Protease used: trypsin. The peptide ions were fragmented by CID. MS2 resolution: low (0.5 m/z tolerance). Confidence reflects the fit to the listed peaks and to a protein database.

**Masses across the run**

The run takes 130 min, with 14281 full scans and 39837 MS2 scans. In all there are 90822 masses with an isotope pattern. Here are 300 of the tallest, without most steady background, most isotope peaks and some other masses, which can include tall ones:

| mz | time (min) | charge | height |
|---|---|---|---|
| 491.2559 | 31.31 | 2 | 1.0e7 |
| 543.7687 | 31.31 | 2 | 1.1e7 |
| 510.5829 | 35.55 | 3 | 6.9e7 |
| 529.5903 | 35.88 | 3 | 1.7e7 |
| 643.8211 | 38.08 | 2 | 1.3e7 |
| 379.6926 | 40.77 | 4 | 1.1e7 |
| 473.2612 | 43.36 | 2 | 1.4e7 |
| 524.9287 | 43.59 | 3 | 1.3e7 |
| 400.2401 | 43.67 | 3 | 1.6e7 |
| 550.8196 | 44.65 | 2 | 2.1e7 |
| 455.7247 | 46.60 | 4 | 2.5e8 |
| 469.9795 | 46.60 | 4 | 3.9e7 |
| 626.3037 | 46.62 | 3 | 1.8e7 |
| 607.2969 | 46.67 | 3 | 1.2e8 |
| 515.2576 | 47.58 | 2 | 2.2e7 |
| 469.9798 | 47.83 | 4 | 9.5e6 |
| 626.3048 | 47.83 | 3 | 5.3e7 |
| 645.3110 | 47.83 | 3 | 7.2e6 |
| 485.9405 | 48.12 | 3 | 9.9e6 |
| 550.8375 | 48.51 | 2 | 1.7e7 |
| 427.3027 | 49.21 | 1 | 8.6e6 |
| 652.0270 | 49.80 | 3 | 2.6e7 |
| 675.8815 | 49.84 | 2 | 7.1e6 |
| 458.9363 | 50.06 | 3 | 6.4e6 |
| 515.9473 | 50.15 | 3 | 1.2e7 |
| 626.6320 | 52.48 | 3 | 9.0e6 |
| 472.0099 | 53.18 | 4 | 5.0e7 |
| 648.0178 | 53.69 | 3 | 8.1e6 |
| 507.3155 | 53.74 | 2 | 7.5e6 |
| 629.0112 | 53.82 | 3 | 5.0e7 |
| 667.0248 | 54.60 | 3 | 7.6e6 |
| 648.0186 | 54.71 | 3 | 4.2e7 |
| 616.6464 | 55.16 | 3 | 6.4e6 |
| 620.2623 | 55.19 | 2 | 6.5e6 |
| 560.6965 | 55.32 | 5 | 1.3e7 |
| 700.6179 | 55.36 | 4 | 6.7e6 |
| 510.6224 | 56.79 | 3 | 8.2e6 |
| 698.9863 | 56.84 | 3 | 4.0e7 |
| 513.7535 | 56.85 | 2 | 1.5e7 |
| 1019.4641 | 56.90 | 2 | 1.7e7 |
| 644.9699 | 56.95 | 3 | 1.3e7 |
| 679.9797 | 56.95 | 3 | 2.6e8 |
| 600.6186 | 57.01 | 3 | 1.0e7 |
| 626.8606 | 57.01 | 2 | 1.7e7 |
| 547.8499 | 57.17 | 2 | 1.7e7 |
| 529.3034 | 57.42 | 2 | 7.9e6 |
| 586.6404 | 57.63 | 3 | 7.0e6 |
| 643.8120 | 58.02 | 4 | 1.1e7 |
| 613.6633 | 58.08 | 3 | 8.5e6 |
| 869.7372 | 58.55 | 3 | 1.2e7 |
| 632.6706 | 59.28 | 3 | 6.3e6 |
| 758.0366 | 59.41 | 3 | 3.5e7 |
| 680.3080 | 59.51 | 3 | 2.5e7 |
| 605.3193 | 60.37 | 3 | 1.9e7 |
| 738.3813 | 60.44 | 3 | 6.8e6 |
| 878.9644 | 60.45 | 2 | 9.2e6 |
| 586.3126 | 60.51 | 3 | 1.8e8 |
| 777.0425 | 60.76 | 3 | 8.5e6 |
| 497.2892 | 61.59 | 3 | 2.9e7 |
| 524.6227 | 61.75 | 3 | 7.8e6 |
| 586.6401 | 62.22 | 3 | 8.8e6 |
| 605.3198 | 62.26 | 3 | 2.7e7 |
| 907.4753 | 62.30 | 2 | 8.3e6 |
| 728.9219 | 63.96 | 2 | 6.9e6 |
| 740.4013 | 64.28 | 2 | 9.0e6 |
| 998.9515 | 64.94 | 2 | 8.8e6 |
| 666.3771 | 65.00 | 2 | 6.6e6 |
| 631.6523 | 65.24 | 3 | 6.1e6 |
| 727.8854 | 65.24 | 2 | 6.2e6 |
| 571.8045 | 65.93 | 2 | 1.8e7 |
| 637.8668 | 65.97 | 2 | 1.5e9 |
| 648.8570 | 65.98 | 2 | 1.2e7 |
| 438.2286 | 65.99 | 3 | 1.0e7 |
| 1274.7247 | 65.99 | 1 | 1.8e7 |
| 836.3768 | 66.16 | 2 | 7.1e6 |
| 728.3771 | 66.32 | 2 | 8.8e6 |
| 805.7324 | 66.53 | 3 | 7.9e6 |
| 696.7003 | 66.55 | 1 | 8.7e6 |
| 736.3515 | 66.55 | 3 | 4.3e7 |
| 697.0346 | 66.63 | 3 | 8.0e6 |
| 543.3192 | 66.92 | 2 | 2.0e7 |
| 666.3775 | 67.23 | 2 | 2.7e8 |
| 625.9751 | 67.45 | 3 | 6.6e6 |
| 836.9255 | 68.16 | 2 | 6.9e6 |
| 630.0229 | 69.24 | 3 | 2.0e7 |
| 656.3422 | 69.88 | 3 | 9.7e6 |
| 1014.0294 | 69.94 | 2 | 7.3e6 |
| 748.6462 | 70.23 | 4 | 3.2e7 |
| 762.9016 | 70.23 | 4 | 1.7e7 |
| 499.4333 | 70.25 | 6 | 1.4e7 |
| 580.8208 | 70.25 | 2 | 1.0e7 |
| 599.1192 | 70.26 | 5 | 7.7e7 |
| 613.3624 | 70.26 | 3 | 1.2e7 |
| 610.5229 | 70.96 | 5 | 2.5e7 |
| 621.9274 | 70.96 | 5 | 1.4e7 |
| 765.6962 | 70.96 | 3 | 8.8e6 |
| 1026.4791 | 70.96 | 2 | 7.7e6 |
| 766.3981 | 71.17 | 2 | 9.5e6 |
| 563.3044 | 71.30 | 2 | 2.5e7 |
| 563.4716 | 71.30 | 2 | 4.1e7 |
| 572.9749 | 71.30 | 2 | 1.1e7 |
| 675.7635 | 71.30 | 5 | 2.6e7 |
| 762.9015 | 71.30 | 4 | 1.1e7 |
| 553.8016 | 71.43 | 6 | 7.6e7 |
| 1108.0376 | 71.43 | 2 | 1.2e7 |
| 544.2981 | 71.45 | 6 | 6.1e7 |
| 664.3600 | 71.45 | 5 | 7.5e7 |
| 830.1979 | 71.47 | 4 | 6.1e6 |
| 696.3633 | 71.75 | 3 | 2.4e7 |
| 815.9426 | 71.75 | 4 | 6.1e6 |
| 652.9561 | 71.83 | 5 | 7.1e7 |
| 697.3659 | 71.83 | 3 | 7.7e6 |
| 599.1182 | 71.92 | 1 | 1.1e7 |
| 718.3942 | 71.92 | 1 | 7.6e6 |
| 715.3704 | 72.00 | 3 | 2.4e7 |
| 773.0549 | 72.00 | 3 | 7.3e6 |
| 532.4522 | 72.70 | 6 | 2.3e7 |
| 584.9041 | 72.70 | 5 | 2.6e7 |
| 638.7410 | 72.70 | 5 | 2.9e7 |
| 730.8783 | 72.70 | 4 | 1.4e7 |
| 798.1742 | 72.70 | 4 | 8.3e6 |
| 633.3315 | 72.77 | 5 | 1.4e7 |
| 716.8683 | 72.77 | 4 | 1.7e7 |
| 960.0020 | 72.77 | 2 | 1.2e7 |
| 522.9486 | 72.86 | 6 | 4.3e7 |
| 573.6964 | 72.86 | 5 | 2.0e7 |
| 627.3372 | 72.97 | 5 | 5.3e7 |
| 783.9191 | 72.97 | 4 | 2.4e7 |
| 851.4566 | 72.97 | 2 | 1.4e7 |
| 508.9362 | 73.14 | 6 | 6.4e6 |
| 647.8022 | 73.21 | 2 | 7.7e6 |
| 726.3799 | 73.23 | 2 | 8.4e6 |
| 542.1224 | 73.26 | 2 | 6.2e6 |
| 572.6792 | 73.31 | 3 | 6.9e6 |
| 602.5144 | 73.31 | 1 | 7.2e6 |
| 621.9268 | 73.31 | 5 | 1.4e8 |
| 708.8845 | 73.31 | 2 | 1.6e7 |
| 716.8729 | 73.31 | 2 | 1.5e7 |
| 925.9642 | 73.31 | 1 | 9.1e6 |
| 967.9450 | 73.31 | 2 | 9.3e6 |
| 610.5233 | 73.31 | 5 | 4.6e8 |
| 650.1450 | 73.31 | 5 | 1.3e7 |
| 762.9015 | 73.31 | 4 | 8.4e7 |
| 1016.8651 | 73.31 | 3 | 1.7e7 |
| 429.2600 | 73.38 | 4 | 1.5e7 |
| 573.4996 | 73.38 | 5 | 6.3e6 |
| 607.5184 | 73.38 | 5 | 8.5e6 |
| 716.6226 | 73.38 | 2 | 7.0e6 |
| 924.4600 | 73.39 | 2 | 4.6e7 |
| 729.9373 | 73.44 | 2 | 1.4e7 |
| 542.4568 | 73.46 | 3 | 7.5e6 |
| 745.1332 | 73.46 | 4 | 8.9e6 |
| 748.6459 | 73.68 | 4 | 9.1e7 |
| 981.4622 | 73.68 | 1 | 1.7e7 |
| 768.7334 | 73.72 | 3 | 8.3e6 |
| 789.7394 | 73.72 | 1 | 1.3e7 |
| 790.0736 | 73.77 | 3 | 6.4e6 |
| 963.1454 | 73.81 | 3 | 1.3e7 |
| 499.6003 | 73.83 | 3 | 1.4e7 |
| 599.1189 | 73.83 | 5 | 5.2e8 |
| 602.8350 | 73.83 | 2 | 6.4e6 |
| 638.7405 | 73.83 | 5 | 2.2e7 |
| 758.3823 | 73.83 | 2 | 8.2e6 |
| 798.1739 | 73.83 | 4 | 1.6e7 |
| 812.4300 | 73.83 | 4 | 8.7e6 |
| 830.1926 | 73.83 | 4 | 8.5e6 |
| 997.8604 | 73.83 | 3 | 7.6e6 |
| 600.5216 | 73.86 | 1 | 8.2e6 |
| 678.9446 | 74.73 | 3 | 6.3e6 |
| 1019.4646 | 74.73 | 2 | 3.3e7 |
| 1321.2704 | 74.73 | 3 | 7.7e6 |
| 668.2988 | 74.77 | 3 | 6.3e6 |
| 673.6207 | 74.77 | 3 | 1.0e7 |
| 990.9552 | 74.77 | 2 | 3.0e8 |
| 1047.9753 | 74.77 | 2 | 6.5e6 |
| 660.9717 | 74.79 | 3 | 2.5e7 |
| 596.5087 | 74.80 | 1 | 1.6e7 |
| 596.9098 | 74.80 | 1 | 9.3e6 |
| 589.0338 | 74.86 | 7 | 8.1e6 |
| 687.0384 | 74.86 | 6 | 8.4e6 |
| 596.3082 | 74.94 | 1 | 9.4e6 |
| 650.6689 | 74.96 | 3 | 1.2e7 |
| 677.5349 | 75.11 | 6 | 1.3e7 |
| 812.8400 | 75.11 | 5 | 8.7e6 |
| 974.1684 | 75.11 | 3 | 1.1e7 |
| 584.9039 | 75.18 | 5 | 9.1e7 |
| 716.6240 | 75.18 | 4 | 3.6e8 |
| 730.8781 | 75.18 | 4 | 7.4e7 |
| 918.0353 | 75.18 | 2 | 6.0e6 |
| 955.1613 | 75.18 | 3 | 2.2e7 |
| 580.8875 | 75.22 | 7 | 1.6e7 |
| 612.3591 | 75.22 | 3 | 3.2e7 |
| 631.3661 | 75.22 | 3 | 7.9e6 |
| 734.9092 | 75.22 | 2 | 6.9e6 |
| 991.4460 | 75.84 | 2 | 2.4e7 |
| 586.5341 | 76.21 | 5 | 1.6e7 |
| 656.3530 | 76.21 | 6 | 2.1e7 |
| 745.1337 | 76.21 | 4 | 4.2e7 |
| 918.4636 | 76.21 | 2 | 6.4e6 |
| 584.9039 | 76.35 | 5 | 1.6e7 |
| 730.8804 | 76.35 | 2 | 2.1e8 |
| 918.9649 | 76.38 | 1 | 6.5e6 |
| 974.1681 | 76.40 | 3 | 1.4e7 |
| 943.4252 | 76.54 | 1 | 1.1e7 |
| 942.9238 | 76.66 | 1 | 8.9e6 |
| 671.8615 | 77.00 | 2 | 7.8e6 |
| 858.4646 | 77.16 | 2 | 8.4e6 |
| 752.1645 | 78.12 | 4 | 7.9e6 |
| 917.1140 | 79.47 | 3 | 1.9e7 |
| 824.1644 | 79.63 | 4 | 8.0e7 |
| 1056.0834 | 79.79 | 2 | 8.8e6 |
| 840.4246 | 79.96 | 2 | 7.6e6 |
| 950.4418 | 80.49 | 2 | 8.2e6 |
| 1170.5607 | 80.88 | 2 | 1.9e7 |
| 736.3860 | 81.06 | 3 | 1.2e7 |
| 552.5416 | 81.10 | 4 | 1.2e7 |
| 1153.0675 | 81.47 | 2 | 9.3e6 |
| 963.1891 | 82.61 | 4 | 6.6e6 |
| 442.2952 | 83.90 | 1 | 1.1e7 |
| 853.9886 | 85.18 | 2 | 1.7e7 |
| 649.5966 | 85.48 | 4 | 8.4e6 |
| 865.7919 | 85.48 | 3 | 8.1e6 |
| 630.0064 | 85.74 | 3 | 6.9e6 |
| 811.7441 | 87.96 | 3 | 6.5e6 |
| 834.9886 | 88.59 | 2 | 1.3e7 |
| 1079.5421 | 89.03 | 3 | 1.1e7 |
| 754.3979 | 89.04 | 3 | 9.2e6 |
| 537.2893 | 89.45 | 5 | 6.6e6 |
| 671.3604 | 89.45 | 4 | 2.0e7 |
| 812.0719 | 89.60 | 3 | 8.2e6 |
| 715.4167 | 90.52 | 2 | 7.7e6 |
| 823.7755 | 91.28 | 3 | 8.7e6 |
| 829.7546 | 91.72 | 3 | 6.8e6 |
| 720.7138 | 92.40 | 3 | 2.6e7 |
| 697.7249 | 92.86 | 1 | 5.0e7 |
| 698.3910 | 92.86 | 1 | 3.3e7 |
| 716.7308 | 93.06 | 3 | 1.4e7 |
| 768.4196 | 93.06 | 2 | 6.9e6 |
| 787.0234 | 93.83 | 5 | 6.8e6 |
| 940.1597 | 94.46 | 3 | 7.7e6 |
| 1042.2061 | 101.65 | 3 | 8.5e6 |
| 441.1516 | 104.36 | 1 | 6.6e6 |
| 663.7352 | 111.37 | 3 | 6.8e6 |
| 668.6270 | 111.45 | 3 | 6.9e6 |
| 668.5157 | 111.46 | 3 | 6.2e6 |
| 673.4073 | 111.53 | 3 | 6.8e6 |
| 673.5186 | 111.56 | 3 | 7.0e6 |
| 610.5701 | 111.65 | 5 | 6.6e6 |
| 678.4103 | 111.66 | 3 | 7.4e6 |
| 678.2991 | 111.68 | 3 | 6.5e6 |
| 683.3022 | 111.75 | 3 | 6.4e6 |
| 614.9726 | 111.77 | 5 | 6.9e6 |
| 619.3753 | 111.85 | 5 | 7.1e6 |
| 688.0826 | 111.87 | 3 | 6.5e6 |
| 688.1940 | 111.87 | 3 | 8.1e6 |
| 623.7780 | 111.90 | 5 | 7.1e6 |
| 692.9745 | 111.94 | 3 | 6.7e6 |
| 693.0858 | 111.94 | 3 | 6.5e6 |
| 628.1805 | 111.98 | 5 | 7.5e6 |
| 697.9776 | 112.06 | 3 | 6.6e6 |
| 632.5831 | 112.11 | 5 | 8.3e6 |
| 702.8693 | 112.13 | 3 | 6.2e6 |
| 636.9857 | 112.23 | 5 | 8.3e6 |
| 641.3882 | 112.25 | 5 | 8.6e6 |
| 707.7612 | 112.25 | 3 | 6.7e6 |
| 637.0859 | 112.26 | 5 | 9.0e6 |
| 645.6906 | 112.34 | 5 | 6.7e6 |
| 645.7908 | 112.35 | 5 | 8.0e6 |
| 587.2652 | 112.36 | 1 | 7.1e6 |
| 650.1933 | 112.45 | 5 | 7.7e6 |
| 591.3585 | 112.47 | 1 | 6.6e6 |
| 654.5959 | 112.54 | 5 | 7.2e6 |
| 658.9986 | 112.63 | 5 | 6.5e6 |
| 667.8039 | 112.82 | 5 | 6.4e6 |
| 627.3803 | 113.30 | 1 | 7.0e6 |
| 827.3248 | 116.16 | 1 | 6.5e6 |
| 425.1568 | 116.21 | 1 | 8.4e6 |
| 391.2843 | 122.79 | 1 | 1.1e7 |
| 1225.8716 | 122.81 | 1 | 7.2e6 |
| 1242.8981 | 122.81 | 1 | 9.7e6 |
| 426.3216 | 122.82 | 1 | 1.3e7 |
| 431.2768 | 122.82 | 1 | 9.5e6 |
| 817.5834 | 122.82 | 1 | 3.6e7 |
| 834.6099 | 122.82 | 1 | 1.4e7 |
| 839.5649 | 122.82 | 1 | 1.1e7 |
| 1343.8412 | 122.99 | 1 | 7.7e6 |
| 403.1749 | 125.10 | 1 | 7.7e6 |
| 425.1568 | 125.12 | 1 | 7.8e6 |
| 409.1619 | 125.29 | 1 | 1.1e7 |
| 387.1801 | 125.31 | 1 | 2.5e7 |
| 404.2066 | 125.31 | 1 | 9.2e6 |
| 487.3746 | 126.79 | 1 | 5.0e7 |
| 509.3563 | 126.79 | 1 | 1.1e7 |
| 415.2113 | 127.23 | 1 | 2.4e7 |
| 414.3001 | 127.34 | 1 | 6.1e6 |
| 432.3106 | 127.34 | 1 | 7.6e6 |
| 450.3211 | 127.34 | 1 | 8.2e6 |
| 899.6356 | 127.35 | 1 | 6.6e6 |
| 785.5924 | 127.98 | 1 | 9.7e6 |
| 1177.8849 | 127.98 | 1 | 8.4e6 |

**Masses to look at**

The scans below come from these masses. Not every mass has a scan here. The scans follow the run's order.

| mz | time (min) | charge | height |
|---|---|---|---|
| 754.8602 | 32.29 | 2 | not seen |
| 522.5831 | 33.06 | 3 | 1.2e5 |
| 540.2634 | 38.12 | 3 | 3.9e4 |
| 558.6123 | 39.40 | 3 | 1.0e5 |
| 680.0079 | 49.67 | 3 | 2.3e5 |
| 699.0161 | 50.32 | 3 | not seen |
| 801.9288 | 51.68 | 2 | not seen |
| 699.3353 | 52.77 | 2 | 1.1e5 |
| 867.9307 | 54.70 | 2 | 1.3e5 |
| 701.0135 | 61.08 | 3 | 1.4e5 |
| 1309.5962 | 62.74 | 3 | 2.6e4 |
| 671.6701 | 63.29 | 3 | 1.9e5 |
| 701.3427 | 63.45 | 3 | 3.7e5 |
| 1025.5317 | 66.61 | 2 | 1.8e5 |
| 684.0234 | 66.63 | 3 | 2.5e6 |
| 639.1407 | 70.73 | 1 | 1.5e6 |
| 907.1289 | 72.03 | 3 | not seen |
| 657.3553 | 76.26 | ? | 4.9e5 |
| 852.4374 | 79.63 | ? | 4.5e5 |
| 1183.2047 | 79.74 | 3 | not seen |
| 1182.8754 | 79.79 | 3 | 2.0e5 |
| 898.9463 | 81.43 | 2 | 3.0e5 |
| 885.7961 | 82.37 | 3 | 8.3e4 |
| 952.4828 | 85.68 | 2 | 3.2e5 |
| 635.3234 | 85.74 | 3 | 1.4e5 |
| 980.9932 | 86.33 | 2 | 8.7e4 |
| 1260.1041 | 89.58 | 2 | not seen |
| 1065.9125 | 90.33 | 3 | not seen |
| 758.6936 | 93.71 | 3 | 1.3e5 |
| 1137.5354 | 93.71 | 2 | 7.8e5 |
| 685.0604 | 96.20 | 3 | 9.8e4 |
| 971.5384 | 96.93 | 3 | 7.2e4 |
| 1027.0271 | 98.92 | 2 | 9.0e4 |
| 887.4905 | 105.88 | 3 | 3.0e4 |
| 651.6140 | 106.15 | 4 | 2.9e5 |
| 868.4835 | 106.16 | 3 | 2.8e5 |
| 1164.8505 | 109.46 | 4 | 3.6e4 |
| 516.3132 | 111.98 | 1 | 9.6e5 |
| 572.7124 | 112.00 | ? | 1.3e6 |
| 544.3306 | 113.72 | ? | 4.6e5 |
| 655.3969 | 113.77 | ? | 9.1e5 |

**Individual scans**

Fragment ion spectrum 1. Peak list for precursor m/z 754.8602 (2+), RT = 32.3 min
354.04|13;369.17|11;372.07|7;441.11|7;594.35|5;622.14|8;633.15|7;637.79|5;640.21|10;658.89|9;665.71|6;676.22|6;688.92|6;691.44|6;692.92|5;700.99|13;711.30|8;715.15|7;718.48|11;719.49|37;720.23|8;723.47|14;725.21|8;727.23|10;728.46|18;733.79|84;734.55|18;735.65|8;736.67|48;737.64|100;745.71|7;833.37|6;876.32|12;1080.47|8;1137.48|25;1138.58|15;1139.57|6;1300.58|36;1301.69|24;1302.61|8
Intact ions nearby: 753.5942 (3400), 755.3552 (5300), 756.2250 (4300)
Identified fragments: 354.04 is b3-H2O, 372.07 is b3, 633.15 is b6, 676.22 is y6, 719.49 is y13^2+, 745.71 is precursor-H2O^2+, 833.37 is b8, 876.32 is y8, 1080.47 is y10, 1137.48 is y11, 1138.58 is y11 iso1, 1300.58 is y12, 1301.69 is y12 iso1
Possible peptides:
1) AHYGGFTVQNEASK (confidence 0.99)

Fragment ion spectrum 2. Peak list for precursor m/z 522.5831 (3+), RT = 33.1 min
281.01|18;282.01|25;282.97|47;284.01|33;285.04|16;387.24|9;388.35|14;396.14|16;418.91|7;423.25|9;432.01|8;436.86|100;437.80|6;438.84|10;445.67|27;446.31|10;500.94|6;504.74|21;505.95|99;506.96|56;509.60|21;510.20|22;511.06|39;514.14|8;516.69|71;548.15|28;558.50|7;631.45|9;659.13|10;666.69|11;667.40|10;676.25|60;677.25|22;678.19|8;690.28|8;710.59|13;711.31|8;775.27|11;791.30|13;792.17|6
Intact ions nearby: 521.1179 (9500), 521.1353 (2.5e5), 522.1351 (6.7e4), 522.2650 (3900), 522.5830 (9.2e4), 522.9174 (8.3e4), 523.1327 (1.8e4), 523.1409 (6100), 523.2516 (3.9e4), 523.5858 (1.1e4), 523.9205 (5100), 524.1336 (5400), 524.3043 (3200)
Identified fragments: 387.24 is b7-H2O^2+, 388.35 is y7^2+, 396.14 is b7^2+, 436.86 is b8-H2O^2+, 438.84 is y8^2+, 445.67 is b8^2+, 510.20 is b9^2+, 516.69 is precursor-H2O^3+, 548.15 is y5, 631.45 is b11^2+, 659.13 is y6-NH3, 666.69 is b12^2+, 676.25 is y6, 677.25 is y6 iso1, 690.28 is b6, 710.59 is b13^2+ or y13-H2O^2+, 775.27 is y7, 791.30 is b7, 792.17 is b7 iso1
Possible peptides:
1) (cam)-AHYGGFTVQNEASK (confidence 0.45)
2) AH(cam)YGGFTVQNEASK (confidence 0.20)
3) none of these (confidence 0.35)

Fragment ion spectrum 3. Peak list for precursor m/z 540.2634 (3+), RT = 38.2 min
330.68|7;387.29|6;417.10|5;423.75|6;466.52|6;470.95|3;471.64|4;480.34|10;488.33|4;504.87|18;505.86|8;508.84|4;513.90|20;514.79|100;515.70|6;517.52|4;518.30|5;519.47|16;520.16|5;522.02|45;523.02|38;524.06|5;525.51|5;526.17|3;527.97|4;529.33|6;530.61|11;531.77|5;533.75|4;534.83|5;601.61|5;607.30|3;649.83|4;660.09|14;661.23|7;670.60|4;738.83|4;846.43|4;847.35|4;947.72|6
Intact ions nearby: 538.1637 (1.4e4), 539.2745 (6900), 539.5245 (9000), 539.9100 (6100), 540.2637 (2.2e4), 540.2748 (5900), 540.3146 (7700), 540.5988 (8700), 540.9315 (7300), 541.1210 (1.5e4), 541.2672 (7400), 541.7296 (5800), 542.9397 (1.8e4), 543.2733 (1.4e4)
Identified fragments: 387.29 is y6^2+, 417.10 is y3, 423.75 is b7^2+, 480.34 is y7^2+ or b8^2+, 522.02 is y8-H2O^2+ or y8-NH3^2+, 530.61 is y8^2+, 601.61 is b10^2+, 660.09 is y5 or b6, 738.83 is y11^2+
Possible peptides:
1) AAMRETWLNENQR (confidence 0.98)

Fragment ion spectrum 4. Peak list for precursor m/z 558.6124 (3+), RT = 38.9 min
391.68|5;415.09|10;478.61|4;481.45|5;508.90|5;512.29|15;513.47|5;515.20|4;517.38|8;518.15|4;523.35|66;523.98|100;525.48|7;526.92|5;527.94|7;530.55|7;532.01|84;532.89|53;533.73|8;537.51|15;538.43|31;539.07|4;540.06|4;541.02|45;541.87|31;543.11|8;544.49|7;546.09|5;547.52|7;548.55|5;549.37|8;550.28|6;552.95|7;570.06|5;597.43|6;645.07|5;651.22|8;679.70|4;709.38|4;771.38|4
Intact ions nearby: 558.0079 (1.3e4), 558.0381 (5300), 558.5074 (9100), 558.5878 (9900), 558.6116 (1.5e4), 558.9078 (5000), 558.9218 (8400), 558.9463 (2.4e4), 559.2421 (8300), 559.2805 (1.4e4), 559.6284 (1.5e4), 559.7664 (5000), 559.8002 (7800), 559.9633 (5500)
Identified fragments: no ion series assigned
Possible peptides: none found

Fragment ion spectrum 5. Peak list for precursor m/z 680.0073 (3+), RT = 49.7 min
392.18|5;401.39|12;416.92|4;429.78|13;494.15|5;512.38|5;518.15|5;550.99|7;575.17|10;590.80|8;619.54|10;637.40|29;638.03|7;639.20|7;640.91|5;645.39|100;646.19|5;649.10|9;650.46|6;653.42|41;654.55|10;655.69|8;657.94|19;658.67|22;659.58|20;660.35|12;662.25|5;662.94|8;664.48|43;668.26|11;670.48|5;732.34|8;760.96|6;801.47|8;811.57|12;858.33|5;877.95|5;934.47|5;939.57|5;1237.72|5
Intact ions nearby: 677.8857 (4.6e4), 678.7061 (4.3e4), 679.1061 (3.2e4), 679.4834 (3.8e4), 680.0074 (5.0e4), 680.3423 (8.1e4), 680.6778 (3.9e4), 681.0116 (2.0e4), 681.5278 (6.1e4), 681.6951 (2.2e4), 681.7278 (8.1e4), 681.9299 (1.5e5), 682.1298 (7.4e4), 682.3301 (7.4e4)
Identified fragments: 401.39 is y8^2+, 429.78 is y9^2+, 494.15 is y10^2+, 518.15 is y5, 550.99 is y11^2+, 575.17 is y6, 590.80 is b10^2+, 619.54 is b11^2+, 645.39 is b6-H2O, 658.67 is b12-H2O^2+, 668.26 is b12^2+, 732.34 is b13^2+, 760.96 is b14^2+, 801.47 is y8, 811.57 is b15^2+, 858.33 is y9, 877.95 is y16^2+, 934.47 is y17^2+, 1237.72 is b11
Possible peptides:
1) GILNQHQFLEGPEGTGNAR (confidence 0.99)

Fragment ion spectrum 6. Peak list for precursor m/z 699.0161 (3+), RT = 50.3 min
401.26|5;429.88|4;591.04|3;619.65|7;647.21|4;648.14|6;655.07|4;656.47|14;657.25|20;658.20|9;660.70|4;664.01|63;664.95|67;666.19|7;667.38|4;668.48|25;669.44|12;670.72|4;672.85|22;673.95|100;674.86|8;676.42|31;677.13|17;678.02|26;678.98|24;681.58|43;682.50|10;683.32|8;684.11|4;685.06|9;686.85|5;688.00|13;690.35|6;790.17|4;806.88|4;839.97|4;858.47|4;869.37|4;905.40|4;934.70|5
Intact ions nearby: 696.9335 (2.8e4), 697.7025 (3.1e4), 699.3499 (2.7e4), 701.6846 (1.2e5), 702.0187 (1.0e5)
Identified fragments: no ion series assigned
Possible peptides: unidentified

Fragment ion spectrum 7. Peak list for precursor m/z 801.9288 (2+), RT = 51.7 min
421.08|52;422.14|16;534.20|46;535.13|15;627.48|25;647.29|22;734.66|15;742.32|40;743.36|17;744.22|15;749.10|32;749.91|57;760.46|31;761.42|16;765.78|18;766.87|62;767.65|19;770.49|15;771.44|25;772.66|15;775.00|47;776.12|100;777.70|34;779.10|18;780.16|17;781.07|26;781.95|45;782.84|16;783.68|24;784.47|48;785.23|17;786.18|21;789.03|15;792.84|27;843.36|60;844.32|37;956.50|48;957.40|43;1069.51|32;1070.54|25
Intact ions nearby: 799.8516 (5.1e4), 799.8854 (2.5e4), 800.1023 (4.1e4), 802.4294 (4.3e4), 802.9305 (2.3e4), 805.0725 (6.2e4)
Identified fragments: 421.08 is b3, 422.14 is b3 iso1, 534.20 is b4, 535.13 is b4 iso1, 627.48 is y11^2+, 647.29 is b5, 742.32 is y6, 743.36 is y6 iso1, 760.46 is b6, 761.42 is b6 iso1, 792.84 is precursor-H2O^2+, 843.36 is y7, 844.32 is y7 iso1, 956.50 is y8, 1069.51 is y9, 1070.54 is y9 iso1
Possible peptides:
1) (cam)-YEALLLTHETSIR (confidence 0.65)
2) YE(cam)ALLLTHETSIR (confidence 0.10)
3) none of these (confidence 0.25)

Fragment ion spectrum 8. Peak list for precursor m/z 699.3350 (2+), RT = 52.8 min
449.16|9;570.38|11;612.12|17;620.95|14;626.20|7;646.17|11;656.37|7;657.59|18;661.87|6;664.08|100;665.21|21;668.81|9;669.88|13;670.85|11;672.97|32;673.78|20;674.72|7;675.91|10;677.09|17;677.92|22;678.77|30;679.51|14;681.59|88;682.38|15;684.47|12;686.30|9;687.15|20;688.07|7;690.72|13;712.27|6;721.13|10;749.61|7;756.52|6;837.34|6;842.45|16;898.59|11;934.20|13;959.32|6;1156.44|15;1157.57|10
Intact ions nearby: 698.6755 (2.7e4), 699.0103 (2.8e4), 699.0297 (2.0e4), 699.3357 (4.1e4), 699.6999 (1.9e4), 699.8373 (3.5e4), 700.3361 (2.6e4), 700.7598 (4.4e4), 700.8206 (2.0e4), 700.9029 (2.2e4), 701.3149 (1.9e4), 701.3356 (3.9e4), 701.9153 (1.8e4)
Identified fragments: no ion series assigned
Possible peptides: no peptide assigned

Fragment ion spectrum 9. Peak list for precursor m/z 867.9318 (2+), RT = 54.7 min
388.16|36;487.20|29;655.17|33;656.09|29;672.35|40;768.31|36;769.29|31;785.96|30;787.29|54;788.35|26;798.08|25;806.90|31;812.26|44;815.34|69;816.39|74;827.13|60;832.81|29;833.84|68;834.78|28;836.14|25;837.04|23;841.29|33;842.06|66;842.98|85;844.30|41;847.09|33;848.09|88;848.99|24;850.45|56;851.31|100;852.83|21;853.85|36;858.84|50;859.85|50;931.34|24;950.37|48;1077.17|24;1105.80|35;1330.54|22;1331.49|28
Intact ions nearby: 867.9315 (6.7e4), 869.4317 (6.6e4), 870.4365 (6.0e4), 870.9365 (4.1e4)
Identified fragments: 388.16 is y3, 487.20 is y4, 655.17 is b5-NH3, 672.35 is y6, 768.31 is b6-NH3, 787.29 is y7, 788.35 is y7 iso1, 858.84 is precursor-H2O^2+, 859.85 is precursor-NH3^2+, 931.34 is b7-NH3, 950.37 is y8, 1330.54 is b11-NH3
Possible peptides:
1) (cam)-QLEEDLYDGQVLQK (confidence 0.20)
2) QLEED(cam)LYDGQVLQK (confidence 0.05)
3) none of these (confidence 0.75)

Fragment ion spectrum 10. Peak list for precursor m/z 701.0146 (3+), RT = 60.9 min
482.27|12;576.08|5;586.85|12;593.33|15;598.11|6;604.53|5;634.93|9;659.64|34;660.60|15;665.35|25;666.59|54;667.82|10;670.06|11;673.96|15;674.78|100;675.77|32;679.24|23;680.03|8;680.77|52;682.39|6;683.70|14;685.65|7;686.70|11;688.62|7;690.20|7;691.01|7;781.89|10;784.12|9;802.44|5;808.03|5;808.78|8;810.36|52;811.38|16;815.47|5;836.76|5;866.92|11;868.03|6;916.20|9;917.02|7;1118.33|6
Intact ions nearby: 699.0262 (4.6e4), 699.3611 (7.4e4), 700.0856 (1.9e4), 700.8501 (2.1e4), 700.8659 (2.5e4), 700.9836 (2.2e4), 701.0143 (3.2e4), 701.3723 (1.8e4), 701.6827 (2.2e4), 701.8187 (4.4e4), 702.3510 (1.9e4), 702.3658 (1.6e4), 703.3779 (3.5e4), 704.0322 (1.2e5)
Identified fragments: 482.27 is b5, 593.33 is b11^2+, 659.64 is y11^2+, 666.59 is b12^2+, 781.89 is y13^2+, 810.36 is y14^2+, 866.92 is y15^2+, 916.20 is y8 or y16^2+
Possible peptides:
1) GLVVLGFPC(cam)NQFGHQENGK (confidence 0.90)

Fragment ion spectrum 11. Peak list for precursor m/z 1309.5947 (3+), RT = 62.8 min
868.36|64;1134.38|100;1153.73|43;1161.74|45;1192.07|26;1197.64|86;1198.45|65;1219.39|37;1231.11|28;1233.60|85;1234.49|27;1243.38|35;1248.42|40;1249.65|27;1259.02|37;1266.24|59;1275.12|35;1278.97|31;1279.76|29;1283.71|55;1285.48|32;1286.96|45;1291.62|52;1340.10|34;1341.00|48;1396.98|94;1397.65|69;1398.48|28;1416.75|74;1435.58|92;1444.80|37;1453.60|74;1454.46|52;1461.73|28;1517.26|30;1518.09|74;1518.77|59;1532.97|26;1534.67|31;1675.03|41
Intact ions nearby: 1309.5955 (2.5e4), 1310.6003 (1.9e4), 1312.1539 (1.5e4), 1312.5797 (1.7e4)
Identified fragments: 1134.38 is y10, 1197.64 is b20^2+, 1283.71 is b22^2+, 1340.10 is b23^2+, 1396.98 is b24^2+, 1453.60 is b25^2+, 1461.73 is y13, 1517.26 is b26^2+, 1532.97 is y14, 1675.03 is b29^2+
Possible peptides:
1) RAAC(cam)EQLHQQQQQQQEETTAATLLLQGEEEGEED with an M+1 precursor (confidence 0.65)
2) none of these (confidence 0.35)

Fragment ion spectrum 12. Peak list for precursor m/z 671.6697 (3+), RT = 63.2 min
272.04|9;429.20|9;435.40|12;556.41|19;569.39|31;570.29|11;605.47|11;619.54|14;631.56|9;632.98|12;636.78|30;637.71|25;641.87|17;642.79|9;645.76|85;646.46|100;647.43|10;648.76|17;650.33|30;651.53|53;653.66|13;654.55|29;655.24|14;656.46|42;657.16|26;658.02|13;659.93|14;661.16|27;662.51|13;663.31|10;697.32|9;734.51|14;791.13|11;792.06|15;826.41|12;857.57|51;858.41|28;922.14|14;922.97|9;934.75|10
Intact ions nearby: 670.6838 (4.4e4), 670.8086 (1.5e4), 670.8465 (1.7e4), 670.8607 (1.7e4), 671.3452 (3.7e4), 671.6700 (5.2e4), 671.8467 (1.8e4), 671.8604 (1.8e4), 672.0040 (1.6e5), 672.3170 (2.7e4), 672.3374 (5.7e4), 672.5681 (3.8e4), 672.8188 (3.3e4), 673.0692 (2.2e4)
Identified fragments: 435.40 is y8^2+, 556.41 is y10^2+, 661.16 is y6, 734.51 is y13^2+, 791.13 is b13^2+, 792.06 is y14^2+, 857.57 is y15^2+, 922.14 is y16^2+
Possible peptides:
1) (cam)-LEMDLKDLEAHIDTANK (confidence 0.80)
2) none of these (confidence 0.20)

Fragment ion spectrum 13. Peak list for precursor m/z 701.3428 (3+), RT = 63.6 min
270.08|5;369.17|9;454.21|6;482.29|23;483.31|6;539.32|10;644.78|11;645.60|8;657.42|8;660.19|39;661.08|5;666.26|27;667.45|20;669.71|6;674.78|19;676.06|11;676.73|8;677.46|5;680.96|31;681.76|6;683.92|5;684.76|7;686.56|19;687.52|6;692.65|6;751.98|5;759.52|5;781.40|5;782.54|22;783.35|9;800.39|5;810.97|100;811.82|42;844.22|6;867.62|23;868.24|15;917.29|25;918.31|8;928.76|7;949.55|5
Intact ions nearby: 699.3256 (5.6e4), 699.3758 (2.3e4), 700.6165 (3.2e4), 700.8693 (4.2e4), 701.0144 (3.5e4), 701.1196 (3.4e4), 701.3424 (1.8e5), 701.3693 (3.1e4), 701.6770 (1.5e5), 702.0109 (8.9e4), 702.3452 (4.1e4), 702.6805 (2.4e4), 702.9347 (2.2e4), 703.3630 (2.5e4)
Identified fragments: 270.08 is b3, 369.17 is b4, 482.29 is b5, 483.31 is b5 iso1, 539.32 is b6, 644.78 is y17^3+, 660.19 is y11^2+, 686.56 is b13-H2O^2+ or b7, 782.54 is y13^2+, 810.97 is y14^2+, 867.62 is y15^2+, 917.29 is y8, 918.31 is y8 iso1
Possible peptides:
1) GLVVLGFPC(cam)NQFGHQEN(deam)GK (confidence 0.65)
2) GLVVLGFPC(cam)N(deam)QFGHQENGK (confidence 0.10)
3) GLVVLGFPC(cam)NQFGHQ(deam)ENGK (confidence 0.05)
4) GLVVLGFPC(cam)NQ(deam)FGHQENGK (confidence 0.05)
5) none of these (confidence 0.15)

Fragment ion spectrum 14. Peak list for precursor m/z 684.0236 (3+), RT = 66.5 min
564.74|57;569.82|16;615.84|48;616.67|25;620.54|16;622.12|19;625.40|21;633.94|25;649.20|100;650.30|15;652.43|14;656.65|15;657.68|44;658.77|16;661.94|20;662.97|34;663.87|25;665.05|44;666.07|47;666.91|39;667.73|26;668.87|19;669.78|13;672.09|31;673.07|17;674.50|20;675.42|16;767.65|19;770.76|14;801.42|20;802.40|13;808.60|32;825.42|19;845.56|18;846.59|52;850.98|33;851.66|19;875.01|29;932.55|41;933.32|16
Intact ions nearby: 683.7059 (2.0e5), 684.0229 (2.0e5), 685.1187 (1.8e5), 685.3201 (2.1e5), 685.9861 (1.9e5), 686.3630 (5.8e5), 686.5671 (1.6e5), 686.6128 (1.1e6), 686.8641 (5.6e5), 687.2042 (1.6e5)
Identified fragments: 625.40 is b11^2+, 657.68 is y11^2+, 767.65 is y13^2+, 801.42 is y7, 802.40 is y7 iso1, 932.55 is y16^2+
Possible peptides:
1) VSSQDYGRDLQSVQNLLK (confidence 0.90)

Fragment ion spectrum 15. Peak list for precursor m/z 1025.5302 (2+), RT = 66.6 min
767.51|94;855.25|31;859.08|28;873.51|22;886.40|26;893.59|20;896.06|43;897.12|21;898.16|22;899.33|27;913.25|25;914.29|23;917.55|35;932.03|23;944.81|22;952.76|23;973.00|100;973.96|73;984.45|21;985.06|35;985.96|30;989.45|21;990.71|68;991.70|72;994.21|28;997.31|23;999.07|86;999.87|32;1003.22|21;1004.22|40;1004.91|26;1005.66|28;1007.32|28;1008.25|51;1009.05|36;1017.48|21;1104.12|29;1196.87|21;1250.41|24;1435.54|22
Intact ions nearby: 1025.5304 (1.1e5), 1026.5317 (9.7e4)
Identified fragments: 767.51 is y13^2+, 893.59 is b8, 896.06 is b16^2+, 1008.25 is b9, 1435.54 is b13
Possible peptides:
1) VSSQDYGRDLQSVQNLLK (confidence 0.90)

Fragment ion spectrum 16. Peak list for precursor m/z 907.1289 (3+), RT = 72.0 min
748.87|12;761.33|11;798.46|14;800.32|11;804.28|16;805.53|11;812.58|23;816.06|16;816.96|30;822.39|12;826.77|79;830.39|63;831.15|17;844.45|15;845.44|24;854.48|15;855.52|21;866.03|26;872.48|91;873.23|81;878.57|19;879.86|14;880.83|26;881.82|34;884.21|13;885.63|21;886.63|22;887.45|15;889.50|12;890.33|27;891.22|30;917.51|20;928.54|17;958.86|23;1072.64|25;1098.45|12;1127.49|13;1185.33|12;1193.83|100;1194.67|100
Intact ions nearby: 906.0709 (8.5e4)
Identified fragments: 804.28 is b6, 830.39 is b14^2+, 845.44 is y15^2+, 917.51 is b7, 1193.83 is y21^2+
Possible peptides:
1) (cam)-YINENLIINTDELGRDC(cam)LINAAK (confidence 0.35)
2) none of these (confidence 0.65)

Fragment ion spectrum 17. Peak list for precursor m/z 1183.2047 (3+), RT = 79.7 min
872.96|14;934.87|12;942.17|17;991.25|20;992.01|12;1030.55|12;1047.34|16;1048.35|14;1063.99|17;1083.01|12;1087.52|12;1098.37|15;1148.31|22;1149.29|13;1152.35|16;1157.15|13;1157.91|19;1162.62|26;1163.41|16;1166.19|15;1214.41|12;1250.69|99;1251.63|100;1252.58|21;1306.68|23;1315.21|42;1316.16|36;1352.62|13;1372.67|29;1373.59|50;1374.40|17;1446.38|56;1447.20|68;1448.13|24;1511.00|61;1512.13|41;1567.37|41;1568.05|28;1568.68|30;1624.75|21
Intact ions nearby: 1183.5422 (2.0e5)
Identified fragments: 872.96 is y14^2+, 1030.55 is y17^2+ or b8-NH3, 1047.34 is b8, 1048.35 is b8 iso1, 1087.52 is y18^2+, 1152.35 is y19^2+, 1214.41 is y10, 1306.68 is y22-H2O^2+, 1352.62 is y11-H2O, 1373.59 is y23^2+, 1446.38 is y24^2+, 1511.00 is y25^2+, 1568.05 is y26^2+
Possible peptides:
1) WNILEFDEPTENDAQ(deam)C(cam)LTRPYYSDVDVTR (confidence 0.35)
2) WN(deam)ILEFDEPTENDAQC(cam)LTRPYYSDVDVTR (confidence 0.35)
3) WNILEFDEPTEN(deam)DAQC(cam)LTRPYYSDVDVTR (confidence 0.10)
4) WNILEFDEPTENDAQC(cam)LTRPYYSDVDVTR with an M+1 precursor (confidence 0.05)
5) none of these (confidence 0.15)

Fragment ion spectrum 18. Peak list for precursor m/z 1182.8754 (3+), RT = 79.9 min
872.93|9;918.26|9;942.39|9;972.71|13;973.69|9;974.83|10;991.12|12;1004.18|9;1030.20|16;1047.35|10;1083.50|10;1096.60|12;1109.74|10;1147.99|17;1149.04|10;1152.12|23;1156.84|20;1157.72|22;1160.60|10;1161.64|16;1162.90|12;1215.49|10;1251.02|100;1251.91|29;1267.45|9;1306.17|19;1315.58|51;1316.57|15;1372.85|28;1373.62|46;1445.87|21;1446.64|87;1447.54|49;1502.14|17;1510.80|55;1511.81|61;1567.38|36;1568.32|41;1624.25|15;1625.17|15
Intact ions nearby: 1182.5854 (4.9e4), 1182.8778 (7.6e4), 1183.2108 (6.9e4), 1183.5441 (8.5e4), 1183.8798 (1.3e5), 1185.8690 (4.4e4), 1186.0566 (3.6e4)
Identified fragments: 872.93 is y14^2+, 918.26 is b7, 972.71 is y16^2+, 1030.20 is y17^2+, 1047.35 is b8, 1215.49 is b20^2+, 1251.02 is y21^2+, 1315.58 is y22^2+, 1372.85 is y23^2+, 1446.64 is y24^2+, 1510.80 is y25^2+, 1567.38 is y26^2+
Possible peptides:
1) WNILEFDEPTENDAQC(cam)LTRPYYSDVDVTR (confidence 0.90)

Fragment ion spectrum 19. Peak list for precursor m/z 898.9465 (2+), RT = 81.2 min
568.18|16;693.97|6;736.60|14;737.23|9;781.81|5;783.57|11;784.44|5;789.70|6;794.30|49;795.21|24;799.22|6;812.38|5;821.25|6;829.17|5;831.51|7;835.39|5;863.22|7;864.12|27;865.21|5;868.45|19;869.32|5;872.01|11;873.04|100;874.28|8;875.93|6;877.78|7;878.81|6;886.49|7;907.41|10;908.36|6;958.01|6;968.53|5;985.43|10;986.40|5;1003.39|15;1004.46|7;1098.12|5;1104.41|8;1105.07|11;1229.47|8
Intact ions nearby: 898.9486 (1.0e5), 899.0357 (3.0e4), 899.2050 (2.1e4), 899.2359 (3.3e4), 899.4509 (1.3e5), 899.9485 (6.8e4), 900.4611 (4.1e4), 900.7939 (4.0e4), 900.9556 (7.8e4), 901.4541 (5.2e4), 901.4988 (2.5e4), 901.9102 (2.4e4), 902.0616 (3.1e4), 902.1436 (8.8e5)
Identified fragments: 568.18 is y5, 794.30 is y7, 795.21 is y7 iso1, 907.41 is y8, 908.36 is y8 iso1, 985.43 is b9-H2O, 986.40 is b9-H2O iso1, 1003.39 is b9, 1004.46 is b9 iso1, 1229.47 is b11
Possible peptides:
1) LSSSWESLLPEPAHPF (confidence 0.90)

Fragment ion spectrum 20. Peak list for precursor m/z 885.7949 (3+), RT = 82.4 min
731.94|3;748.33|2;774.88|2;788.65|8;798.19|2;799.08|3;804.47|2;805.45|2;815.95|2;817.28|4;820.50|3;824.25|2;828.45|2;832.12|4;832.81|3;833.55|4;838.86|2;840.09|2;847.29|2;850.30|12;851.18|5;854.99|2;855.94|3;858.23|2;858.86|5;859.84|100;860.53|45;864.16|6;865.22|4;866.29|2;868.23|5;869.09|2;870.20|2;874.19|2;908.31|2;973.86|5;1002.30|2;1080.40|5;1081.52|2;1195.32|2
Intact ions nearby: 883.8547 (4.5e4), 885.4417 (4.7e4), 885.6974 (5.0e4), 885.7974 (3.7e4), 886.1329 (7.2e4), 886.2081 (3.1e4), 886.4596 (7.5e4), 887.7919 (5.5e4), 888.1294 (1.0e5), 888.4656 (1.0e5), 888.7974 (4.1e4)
Identified fragments: no ion series assigned
Possible peptides: unknown

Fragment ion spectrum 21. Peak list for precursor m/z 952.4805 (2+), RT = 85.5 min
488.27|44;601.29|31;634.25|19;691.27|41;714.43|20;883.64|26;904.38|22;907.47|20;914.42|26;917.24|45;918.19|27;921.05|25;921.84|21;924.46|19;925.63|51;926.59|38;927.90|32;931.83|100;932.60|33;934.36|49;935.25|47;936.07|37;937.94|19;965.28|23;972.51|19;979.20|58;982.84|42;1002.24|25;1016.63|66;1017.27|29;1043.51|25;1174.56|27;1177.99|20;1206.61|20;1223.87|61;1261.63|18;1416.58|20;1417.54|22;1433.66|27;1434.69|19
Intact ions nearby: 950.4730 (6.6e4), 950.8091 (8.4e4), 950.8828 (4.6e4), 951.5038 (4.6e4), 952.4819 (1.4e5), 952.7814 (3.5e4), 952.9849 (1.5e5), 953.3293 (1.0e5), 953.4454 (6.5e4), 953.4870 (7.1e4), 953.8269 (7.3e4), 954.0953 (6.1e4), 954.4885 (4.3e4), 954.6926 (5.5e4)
Identified fragments: 488.27 is y4, 601.29 is y5, 714.43 is y6, 914.42 is y8, 1043.51 is y9, 1174.56 is y10, 1261.63 is y11, 1416.58 is b13, 1417.54 is b13 iso1, 1433.66 is y13, 1434.69 is y13 iso1
Possible peptides:
1) IEDLGDSMEEALILDIK (confidence 0.90)

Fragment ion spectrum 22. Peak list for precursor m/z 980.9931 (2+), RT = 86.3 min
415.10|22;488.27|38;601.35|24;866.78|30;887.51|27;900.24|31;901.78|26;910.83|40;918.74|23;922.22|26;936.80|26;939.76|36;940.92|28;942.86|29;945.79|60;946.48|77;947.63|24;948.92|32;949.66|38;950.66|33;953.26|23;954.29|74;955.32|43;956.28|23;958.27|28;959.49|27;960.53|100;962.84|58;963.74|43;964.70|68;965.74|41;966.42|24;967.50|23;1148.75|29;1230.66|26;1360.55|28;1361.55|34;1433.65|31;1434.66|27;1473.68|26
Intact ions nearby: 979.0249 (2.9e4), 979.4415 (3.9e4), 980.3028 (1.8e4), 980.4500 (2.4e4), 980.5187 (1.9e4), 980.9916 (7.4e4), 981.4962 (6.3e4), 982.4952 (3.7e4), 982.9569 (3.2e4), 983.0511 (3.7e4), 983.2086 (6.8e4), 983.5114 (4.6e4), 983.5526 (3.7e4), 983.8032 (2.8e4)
Identified fragments: 415.10 is b3, 488.27 is y4, 601.35 is y5, 1360.55 is b12, 1433.65 is y13, 1434.66 is y13 iso1, 1473.68 is b13
Possible peptides:
1) (cam)-IEDLGDSMEEALILDIK (confidence 0.25)
2) none of these (confidence 0.75)

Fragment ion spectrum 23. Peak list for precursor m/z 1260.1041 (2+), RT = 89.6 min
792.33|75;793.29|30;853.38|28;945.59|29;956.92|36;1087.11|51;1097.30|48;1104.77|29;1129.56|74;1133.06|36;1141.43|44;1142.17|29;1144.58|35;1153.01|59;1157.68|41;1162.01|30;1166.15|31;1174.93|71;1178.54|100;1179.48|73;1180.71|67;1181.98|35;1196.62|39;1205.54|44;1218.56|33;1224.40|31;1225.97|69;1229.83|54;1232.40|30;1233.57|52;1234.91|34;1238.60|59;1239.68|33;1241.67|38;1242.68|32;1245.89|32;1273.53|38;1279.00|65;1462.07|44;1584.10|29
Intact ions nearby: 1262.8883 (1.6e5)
Identified fragments: 792.33 is y6, 793.29 is y6 iso1, 1104.77 is y9-H2O or y19^2+, 1241.67 is b10, 1242.68 is b10 iso1
Possible peptides:
1) FYTEDGNWDLVGNN(deam)TPIFFIR (confidence 0.10)
2) FYTEDGNWDLVGNNTPIFFIR with an M+1 precursor (confidence 0.10)
3) FYTEDGNWDLVGN(deam)NTPIFFIR (confidence 0.10)
4) FYTEDGN(deam)WDLVGNNTPIFFIR (confidence 0.05)
5) none of these (confidence 0.65)

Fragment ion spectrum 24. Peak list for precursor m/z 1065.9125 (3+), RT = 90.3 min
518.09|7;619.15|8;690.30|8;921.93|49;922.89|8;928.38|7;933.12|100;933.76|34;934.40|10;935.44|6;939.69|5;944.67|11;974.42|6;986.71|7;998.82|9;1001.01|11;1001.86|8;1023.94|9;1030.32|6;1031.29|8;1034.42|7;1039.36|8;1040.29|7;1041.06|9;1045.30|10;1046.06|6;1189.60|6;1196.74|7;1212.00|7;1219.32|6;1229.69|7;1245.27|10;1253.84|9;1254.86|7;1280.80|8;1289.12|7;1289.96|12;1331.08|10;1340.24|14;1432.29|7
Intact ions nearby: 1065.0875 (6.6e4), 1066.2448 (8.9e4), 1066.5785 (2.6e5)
Identified fragments: 518.09 is y4, 619.15 is y5, 690.30 is y6, 933.12 is y26^3+, 934.40 is y17-H2O^2+, 1031.29 is b20-H2O^2+, 1041.06 is b20^2+, 1253.84 is b24^2+, 1289.12 is b25^2+, 1331.08 is b26-NH3^2+ or b26-H2O^2+, 1432.29 is b28^2+
Possible peptides:
1) (cam)-AGTLDLSLSLPGKQQVVSVEEALLATGQWK (confidence 0.25)
2) none of these (confidence 0.75)

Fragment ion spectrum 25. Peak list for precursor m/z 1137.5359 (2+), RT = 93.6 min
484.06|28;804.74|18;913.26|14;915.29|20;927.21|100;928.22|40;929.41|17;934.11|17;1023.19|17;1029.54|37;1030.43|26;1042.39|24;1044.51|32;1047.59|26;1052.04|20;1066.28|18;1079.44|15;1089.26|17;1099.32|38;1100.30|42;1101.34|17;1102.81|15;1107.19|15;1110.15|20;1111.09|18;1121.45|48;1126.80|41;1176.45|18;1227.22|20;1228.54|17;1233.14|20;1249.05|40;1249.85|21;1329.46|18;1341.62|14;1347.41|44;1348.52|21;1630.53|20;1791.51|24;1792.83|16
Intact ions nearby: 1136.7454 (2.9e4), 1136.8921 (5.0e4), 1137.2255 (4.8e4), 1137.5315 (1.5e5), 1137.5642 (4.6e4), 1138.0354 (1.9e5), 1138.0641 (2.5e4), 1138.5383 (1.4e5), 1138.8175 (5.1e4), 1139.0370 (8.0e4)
Identified fragments: 484.06 is y4, 927.21 is y7, 928.22 is y7 iso1, 934.11 is b8, 1042.39 is y8, 1047.59 is b9, 1099.32 is y9, 1227.22 is y10, 1329.46 is b12-H2O, 1347.41 is b12, 1348.52 is b12 iso1, 1630.53 is b14
Possible peptides:
1) ASLSFWELLQGDPWC(cam)PDPR (confidence 0.90)

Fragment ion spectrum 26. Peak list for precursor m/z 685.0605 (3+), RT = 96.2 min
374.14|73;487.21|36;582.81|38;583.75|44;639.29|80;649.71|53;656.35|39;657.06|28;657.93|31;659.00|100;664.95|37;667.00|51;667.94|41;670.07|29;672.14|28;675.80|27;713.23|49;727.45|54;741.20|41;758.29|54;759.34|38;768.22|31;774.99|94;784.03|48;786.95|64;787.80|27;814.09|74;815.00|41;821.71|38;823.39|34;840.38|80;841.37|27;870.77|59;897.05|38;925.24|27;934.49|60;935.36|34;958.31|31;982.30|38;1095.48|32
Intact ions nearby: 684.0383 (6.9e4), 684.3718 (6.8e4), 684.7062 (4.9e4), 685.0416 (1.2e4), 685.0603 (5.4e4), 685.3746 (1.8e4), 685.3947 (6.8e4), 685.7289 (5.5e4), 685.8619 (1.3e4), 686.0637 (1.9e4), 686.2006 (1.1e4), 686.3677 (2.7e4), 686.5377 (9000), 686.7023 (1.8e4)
Identified fragments: 374.14 is y3, 487.21 is y4, 727.45 is b15^2+, 758.29 is y7, 784.03 is b16^2+, 814.09 is y16^2+, 840.38 is b17^2+, 870.77 is y17^2+, 897.05 is b18^2+, 925.24 is b9, 934.49 is y18^2+, 958.31 is y9, 982.30 is b10, 1095.48 is b11
Possible peptides:
1) (cam)-GAQLAAENLGISLASLLLNK (confidence 0.35)
2) none of these (confidence 0.65)

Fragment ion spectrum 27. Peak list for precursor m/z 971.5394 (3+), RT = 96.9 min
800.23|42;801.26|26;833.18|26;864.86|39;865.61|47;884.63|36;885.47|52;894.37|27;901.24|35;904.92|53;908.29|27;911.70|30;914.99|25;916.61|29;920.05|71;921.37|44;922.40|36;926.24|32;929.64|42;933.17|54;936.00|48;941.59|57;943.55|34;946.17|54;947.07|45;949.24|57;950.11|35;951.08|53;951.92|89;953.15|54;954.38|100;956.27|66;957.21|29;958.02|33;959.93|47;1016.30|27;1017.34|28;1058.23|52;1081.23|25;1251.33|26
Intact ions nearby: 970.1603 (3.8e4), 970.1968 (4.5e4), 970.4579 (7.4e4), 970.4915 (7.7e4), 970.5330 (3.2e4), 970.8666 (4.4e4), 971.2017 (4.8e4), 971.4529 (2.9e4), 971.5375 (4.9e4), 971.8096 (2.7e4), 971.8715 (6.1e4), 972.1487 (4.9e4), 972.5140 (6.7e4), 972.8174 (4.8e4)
Identified fragments: no ion series assigned
Possible peptides: unknown

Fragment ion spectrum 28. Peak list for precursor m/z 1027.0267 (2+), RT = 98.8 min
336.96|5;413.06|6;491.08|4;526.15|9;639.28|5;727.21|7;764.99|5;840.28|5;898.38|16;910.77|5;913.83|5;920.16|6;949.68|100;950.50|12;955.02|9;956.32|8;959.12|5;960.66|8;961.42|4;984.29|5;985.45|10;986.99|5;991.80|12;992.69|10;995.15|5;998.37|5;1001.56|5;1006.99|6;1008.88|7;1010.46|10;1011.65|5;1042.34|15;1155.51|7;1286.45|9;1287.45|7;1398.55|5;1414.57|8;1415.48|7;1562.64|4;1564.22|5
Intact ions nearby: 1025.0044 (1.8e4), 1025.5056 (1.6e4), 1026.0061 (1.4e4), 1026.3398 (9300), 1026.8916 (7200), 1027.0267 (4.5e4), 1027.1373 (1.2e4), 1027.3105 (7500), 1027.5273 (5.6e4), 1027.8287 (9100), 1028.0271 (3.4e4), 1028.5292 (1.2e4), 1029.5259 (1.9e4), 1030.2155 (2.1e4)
Identified fragments: 413.06 is b4, 491.08 is y4, 526.15 is b5, 639.28 is b6, 727.21 is y6, 840.28 is y7, 898.38 is b8, 1042.34 is y9, 1155.51 is y10, 1286.45 is y11, 1287.45 is y11 iso1, 1414.57 is y12, 1415.48 is y12 iso1, 1562.64 is b14
Possible peptides:
1) (pyro)-QGLMLLQMLSDLHVQESK (confidence 0.99)

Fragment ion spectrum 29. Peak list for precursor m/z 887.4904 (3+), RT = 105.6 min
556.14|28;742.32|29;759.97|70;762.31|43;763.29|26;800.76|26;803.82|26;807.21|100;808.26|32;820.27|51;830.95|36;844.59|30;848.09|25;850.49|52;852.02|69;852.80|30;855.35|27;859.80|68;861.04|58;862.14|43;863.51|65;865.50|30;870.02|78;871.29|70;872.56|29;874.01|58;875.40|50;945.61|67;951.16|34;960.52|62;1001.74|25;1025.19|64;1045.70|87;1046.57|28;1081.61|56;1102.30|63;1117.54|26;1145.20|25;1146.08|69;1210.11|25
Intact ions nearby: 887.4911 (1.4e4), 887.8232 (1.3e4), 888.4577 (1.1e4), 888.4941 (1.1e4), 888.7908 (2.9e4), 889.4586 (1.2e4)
Identified fragments: 742.32 is b6, 820.27 is y6, 855.35 is b15-H2O^2+, 859.80 is y14^2+, 960.52 is y16^2+, 1117.54 is y9, 1146.08 is y19^2+, 1210.11 is y20^2+
Possible peptides:
1) IEKELETVC(cam)NDVLALLD(cam)KFLIK (confidence 0.20)
2) IEKELETVC(cam)NDVLALLDK(cam)FLIK (confidence 0.15)
3) none of these (confidence 0.65)

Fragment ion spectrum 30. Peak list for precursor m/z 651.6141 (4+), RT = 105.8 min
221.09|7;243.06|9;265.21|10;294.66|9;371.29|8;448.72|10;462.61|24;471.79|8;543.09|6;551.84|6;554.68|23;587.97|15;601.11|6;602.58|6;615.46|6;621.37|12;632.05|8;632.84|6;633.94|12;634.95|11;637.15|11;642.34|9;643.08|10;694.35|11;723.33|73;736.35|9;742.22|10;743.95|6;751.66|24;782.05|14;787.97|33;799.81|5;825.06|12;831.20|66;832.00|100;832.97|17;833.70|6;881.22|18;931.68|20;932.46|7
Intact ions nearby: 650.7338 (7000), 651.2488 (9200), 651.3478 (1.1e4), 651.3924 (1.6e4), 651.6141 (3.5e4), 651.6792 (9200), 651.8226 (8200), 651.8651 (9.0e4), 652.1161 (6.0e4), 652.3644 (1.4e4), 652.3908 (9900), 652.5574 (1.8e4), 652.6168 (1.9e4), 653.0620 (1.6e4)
Identified fragments: 243.06 is b2, 371.29 is b3, 471.79 is b8^2+, 551.84 is b9^2+, 554.68 is y14^3+, 621.37 is y16^3+, 637.15 is y11^2+, 694.35 is y12^2+, 742.22 is b6, 751.66 is y13^2+, 787.97 is y20^3+, 831.20 is y21^3+ or y14^2+, 881.22 is y15^2+, 931.68 is y16^2+
Possible peptides:
1) IEKELETVC(cam)NDVLALLDKFLIK (confidence 0.90)

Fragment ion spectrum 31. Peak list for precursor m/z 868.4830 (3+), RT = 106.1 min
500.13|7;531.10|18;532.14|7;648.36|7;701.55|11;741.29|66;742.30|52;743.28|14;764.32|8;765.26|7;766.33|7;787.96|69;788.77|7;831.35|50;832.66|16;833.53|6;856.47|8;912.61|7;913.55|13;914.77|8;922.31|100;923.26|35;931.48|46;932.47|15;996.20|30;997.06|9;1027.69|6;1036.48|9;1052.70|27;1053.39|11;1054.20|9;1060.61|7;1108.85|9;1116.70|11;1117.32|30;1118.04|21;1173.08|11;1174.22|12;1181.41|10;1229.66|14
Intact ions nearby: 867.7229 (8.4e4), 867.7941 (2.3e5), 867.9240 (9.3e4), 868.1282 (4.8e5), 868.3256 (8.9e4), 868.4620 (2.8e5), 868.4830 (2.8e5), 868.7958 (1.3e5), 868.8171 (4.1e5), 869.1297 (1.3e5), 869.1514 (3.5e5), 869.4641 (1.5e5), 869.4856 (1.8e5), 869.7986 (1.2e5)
Identified fragments: 500.13 is b4, 531.10 is y9^2+, 648.36 is y5, 787.96 is y20^3+, 831.35 is y14^2+, 931.48 is y16^2+, 996.20 is y17^2+, 1052.70 is y18^2+, 1060.61 is y9, 1117.32 is y19^2+, 1181.41 is y20^2+, 1229.66 is b21^2+
Possible peptides:
1) IEKELETVC(cam)NDVLALLDKFLIK (confidence 0.99)

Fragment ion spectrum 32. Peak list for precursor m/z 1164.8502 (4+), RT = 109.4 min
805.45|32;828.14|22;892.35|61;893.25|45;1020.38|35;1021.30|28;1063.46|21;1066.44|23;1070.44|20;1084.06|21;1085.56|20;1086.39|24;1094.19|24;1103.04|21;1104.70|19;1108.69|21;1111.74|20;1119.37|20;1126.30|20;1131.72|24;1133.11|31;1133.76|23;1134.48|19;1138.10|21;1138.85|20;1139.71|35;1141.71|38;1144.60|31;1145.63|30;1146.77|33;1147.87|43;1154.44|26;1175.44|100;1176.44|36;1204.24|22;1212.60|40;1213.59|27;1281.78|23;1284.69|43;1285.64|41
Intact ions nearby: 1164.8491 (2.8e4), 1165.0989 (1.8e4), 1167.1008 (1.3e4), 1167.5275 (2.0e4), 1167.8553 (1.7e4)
Identified fragments: 805.45 is y6, 892.35 is y7, 1020.38 is y8, 1021.30 is y8 iso1, 1104.70 is y18^2+, 1133.76 is y9, 1281.78 is b12
Possible peptides:
1) VILQAANSDIQQAWVQDINQVLETQRDFLNALQSPIEYQR with an M+1 precursor (confidence 0.20)
2) VILQAAN(deam)SDIQQAWVQDINQVLETQRDFLNALQSPIEYQR (confidence 0.05)
3) VILQAANSDIQQAWVQDIN(deam)QVLETQRDFLNALQSPIEYQR (confidence 0.05)
4) none of these (confidence 0.70)

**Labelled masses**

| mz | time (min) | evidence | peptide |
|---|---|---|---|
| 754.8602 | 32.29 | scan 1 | AHYGGFTVQNEASK |
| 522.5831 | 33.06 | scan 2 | (cam)-AHYGGFTVQNEASK (only a guess) |
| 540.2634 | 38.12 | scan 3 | AAMRETWLNENQR |
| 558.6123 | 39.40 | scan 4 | unknown |
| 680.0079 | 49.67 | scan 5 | GILNQHQFLEGPEGTGNAR |
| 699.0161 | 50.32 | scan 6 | unknown |
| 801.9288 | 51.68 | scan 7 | (cam)-YEALLLTHETSIR (uncertain) |
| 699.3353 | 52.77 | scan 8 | unknown |
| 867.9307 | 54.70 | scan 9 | (cam)-QLEEDLYDGQVLQK (only a guess) |
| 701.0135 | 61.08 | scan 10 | GLVVLGFPC(cam)NQFGHQENGK |
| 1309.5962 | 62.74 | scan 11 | RAAC(cam)EQLHQQQQQQQEETTAATLLLQGEEEGEED with an M+1 precursor (uncertain) |
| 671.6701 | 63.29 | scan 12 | (cam)-LEMDLKDLEAHIDTANK (uncertain) |
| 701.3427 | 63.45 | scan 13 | GLVVLGFPC(cam)NQFGHQEN(deam)GK (site uncertain) |
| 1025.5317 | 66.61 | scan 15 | VSSQDYGRDLQSVQNLLK |
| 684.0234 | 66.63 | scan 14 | VSSQDYGRDLQSVQNLLK |
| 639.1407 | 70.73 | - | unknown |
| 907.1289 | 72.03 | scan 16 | (cam)-YINENLIINTDELGRDC(cam)LINAAK (only a guess) |
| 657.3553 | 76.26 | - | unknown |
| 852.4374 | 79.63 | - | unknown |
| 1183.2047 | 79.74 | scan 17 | WNILEFDEPTENDAQ(deam)C(cam)LTRPYYSDVDVTR (modification uncertain) |
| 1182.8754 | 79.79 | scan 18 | WNILEFDEPTENDAQC(cam)LTRPYYSDVDVTR |
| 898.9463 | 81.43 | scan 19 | LSSSWESLLPEPAHPF |
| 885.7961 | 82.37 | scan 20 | unknown |
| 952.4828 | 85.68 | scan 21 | IEDLGDSMEEALILDIK |
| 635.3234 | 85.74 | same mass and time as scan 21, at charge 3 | IEDLGDSMEEALILDIK |
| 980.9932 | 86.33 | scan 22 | (cam)-IEDLGDSMEEALILDIK (only a guess) |
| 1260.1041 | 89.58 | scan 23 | FYTEDGNWDLVGNN(deam)TPIFFIR (only a guess) |
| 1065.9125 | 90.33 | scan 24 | (cam)-AGTLDLSLSLPGKQQVVSVEEALLATGQWK (only a guess) |
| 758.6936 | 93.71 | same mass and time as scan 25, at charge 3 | ASLSFWELLQGDPWC(cam)PDPR |
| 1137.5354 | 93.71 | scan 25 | ASLSFWELLQGDPWC(cam)PDPR |
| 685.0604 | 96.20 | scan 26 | (cam)-GAQLAAENLGISLASLLLNK (only a guess) |
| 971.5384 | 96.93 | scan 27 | unknown |
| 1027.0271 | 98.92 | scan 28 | (pyro)-QGLMLLQMLSDLHVQESK |
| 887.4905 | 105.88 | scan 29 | IEKELETVC(cam)NDVLALLD(cam)KFLIK (only a guess) |
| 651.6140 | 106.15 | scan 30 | IEKELETVC(cam)NDVLALLDKFLIK |
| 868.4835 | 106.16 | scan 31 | IEKELETVC(cam)NDVLALLDKFLIK |
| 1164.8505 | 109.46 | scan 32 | VILQAANSDIQQAWVQDINQVLETQRDFLNALQSPIEYQR with an M+1 precursor (only a guess) |
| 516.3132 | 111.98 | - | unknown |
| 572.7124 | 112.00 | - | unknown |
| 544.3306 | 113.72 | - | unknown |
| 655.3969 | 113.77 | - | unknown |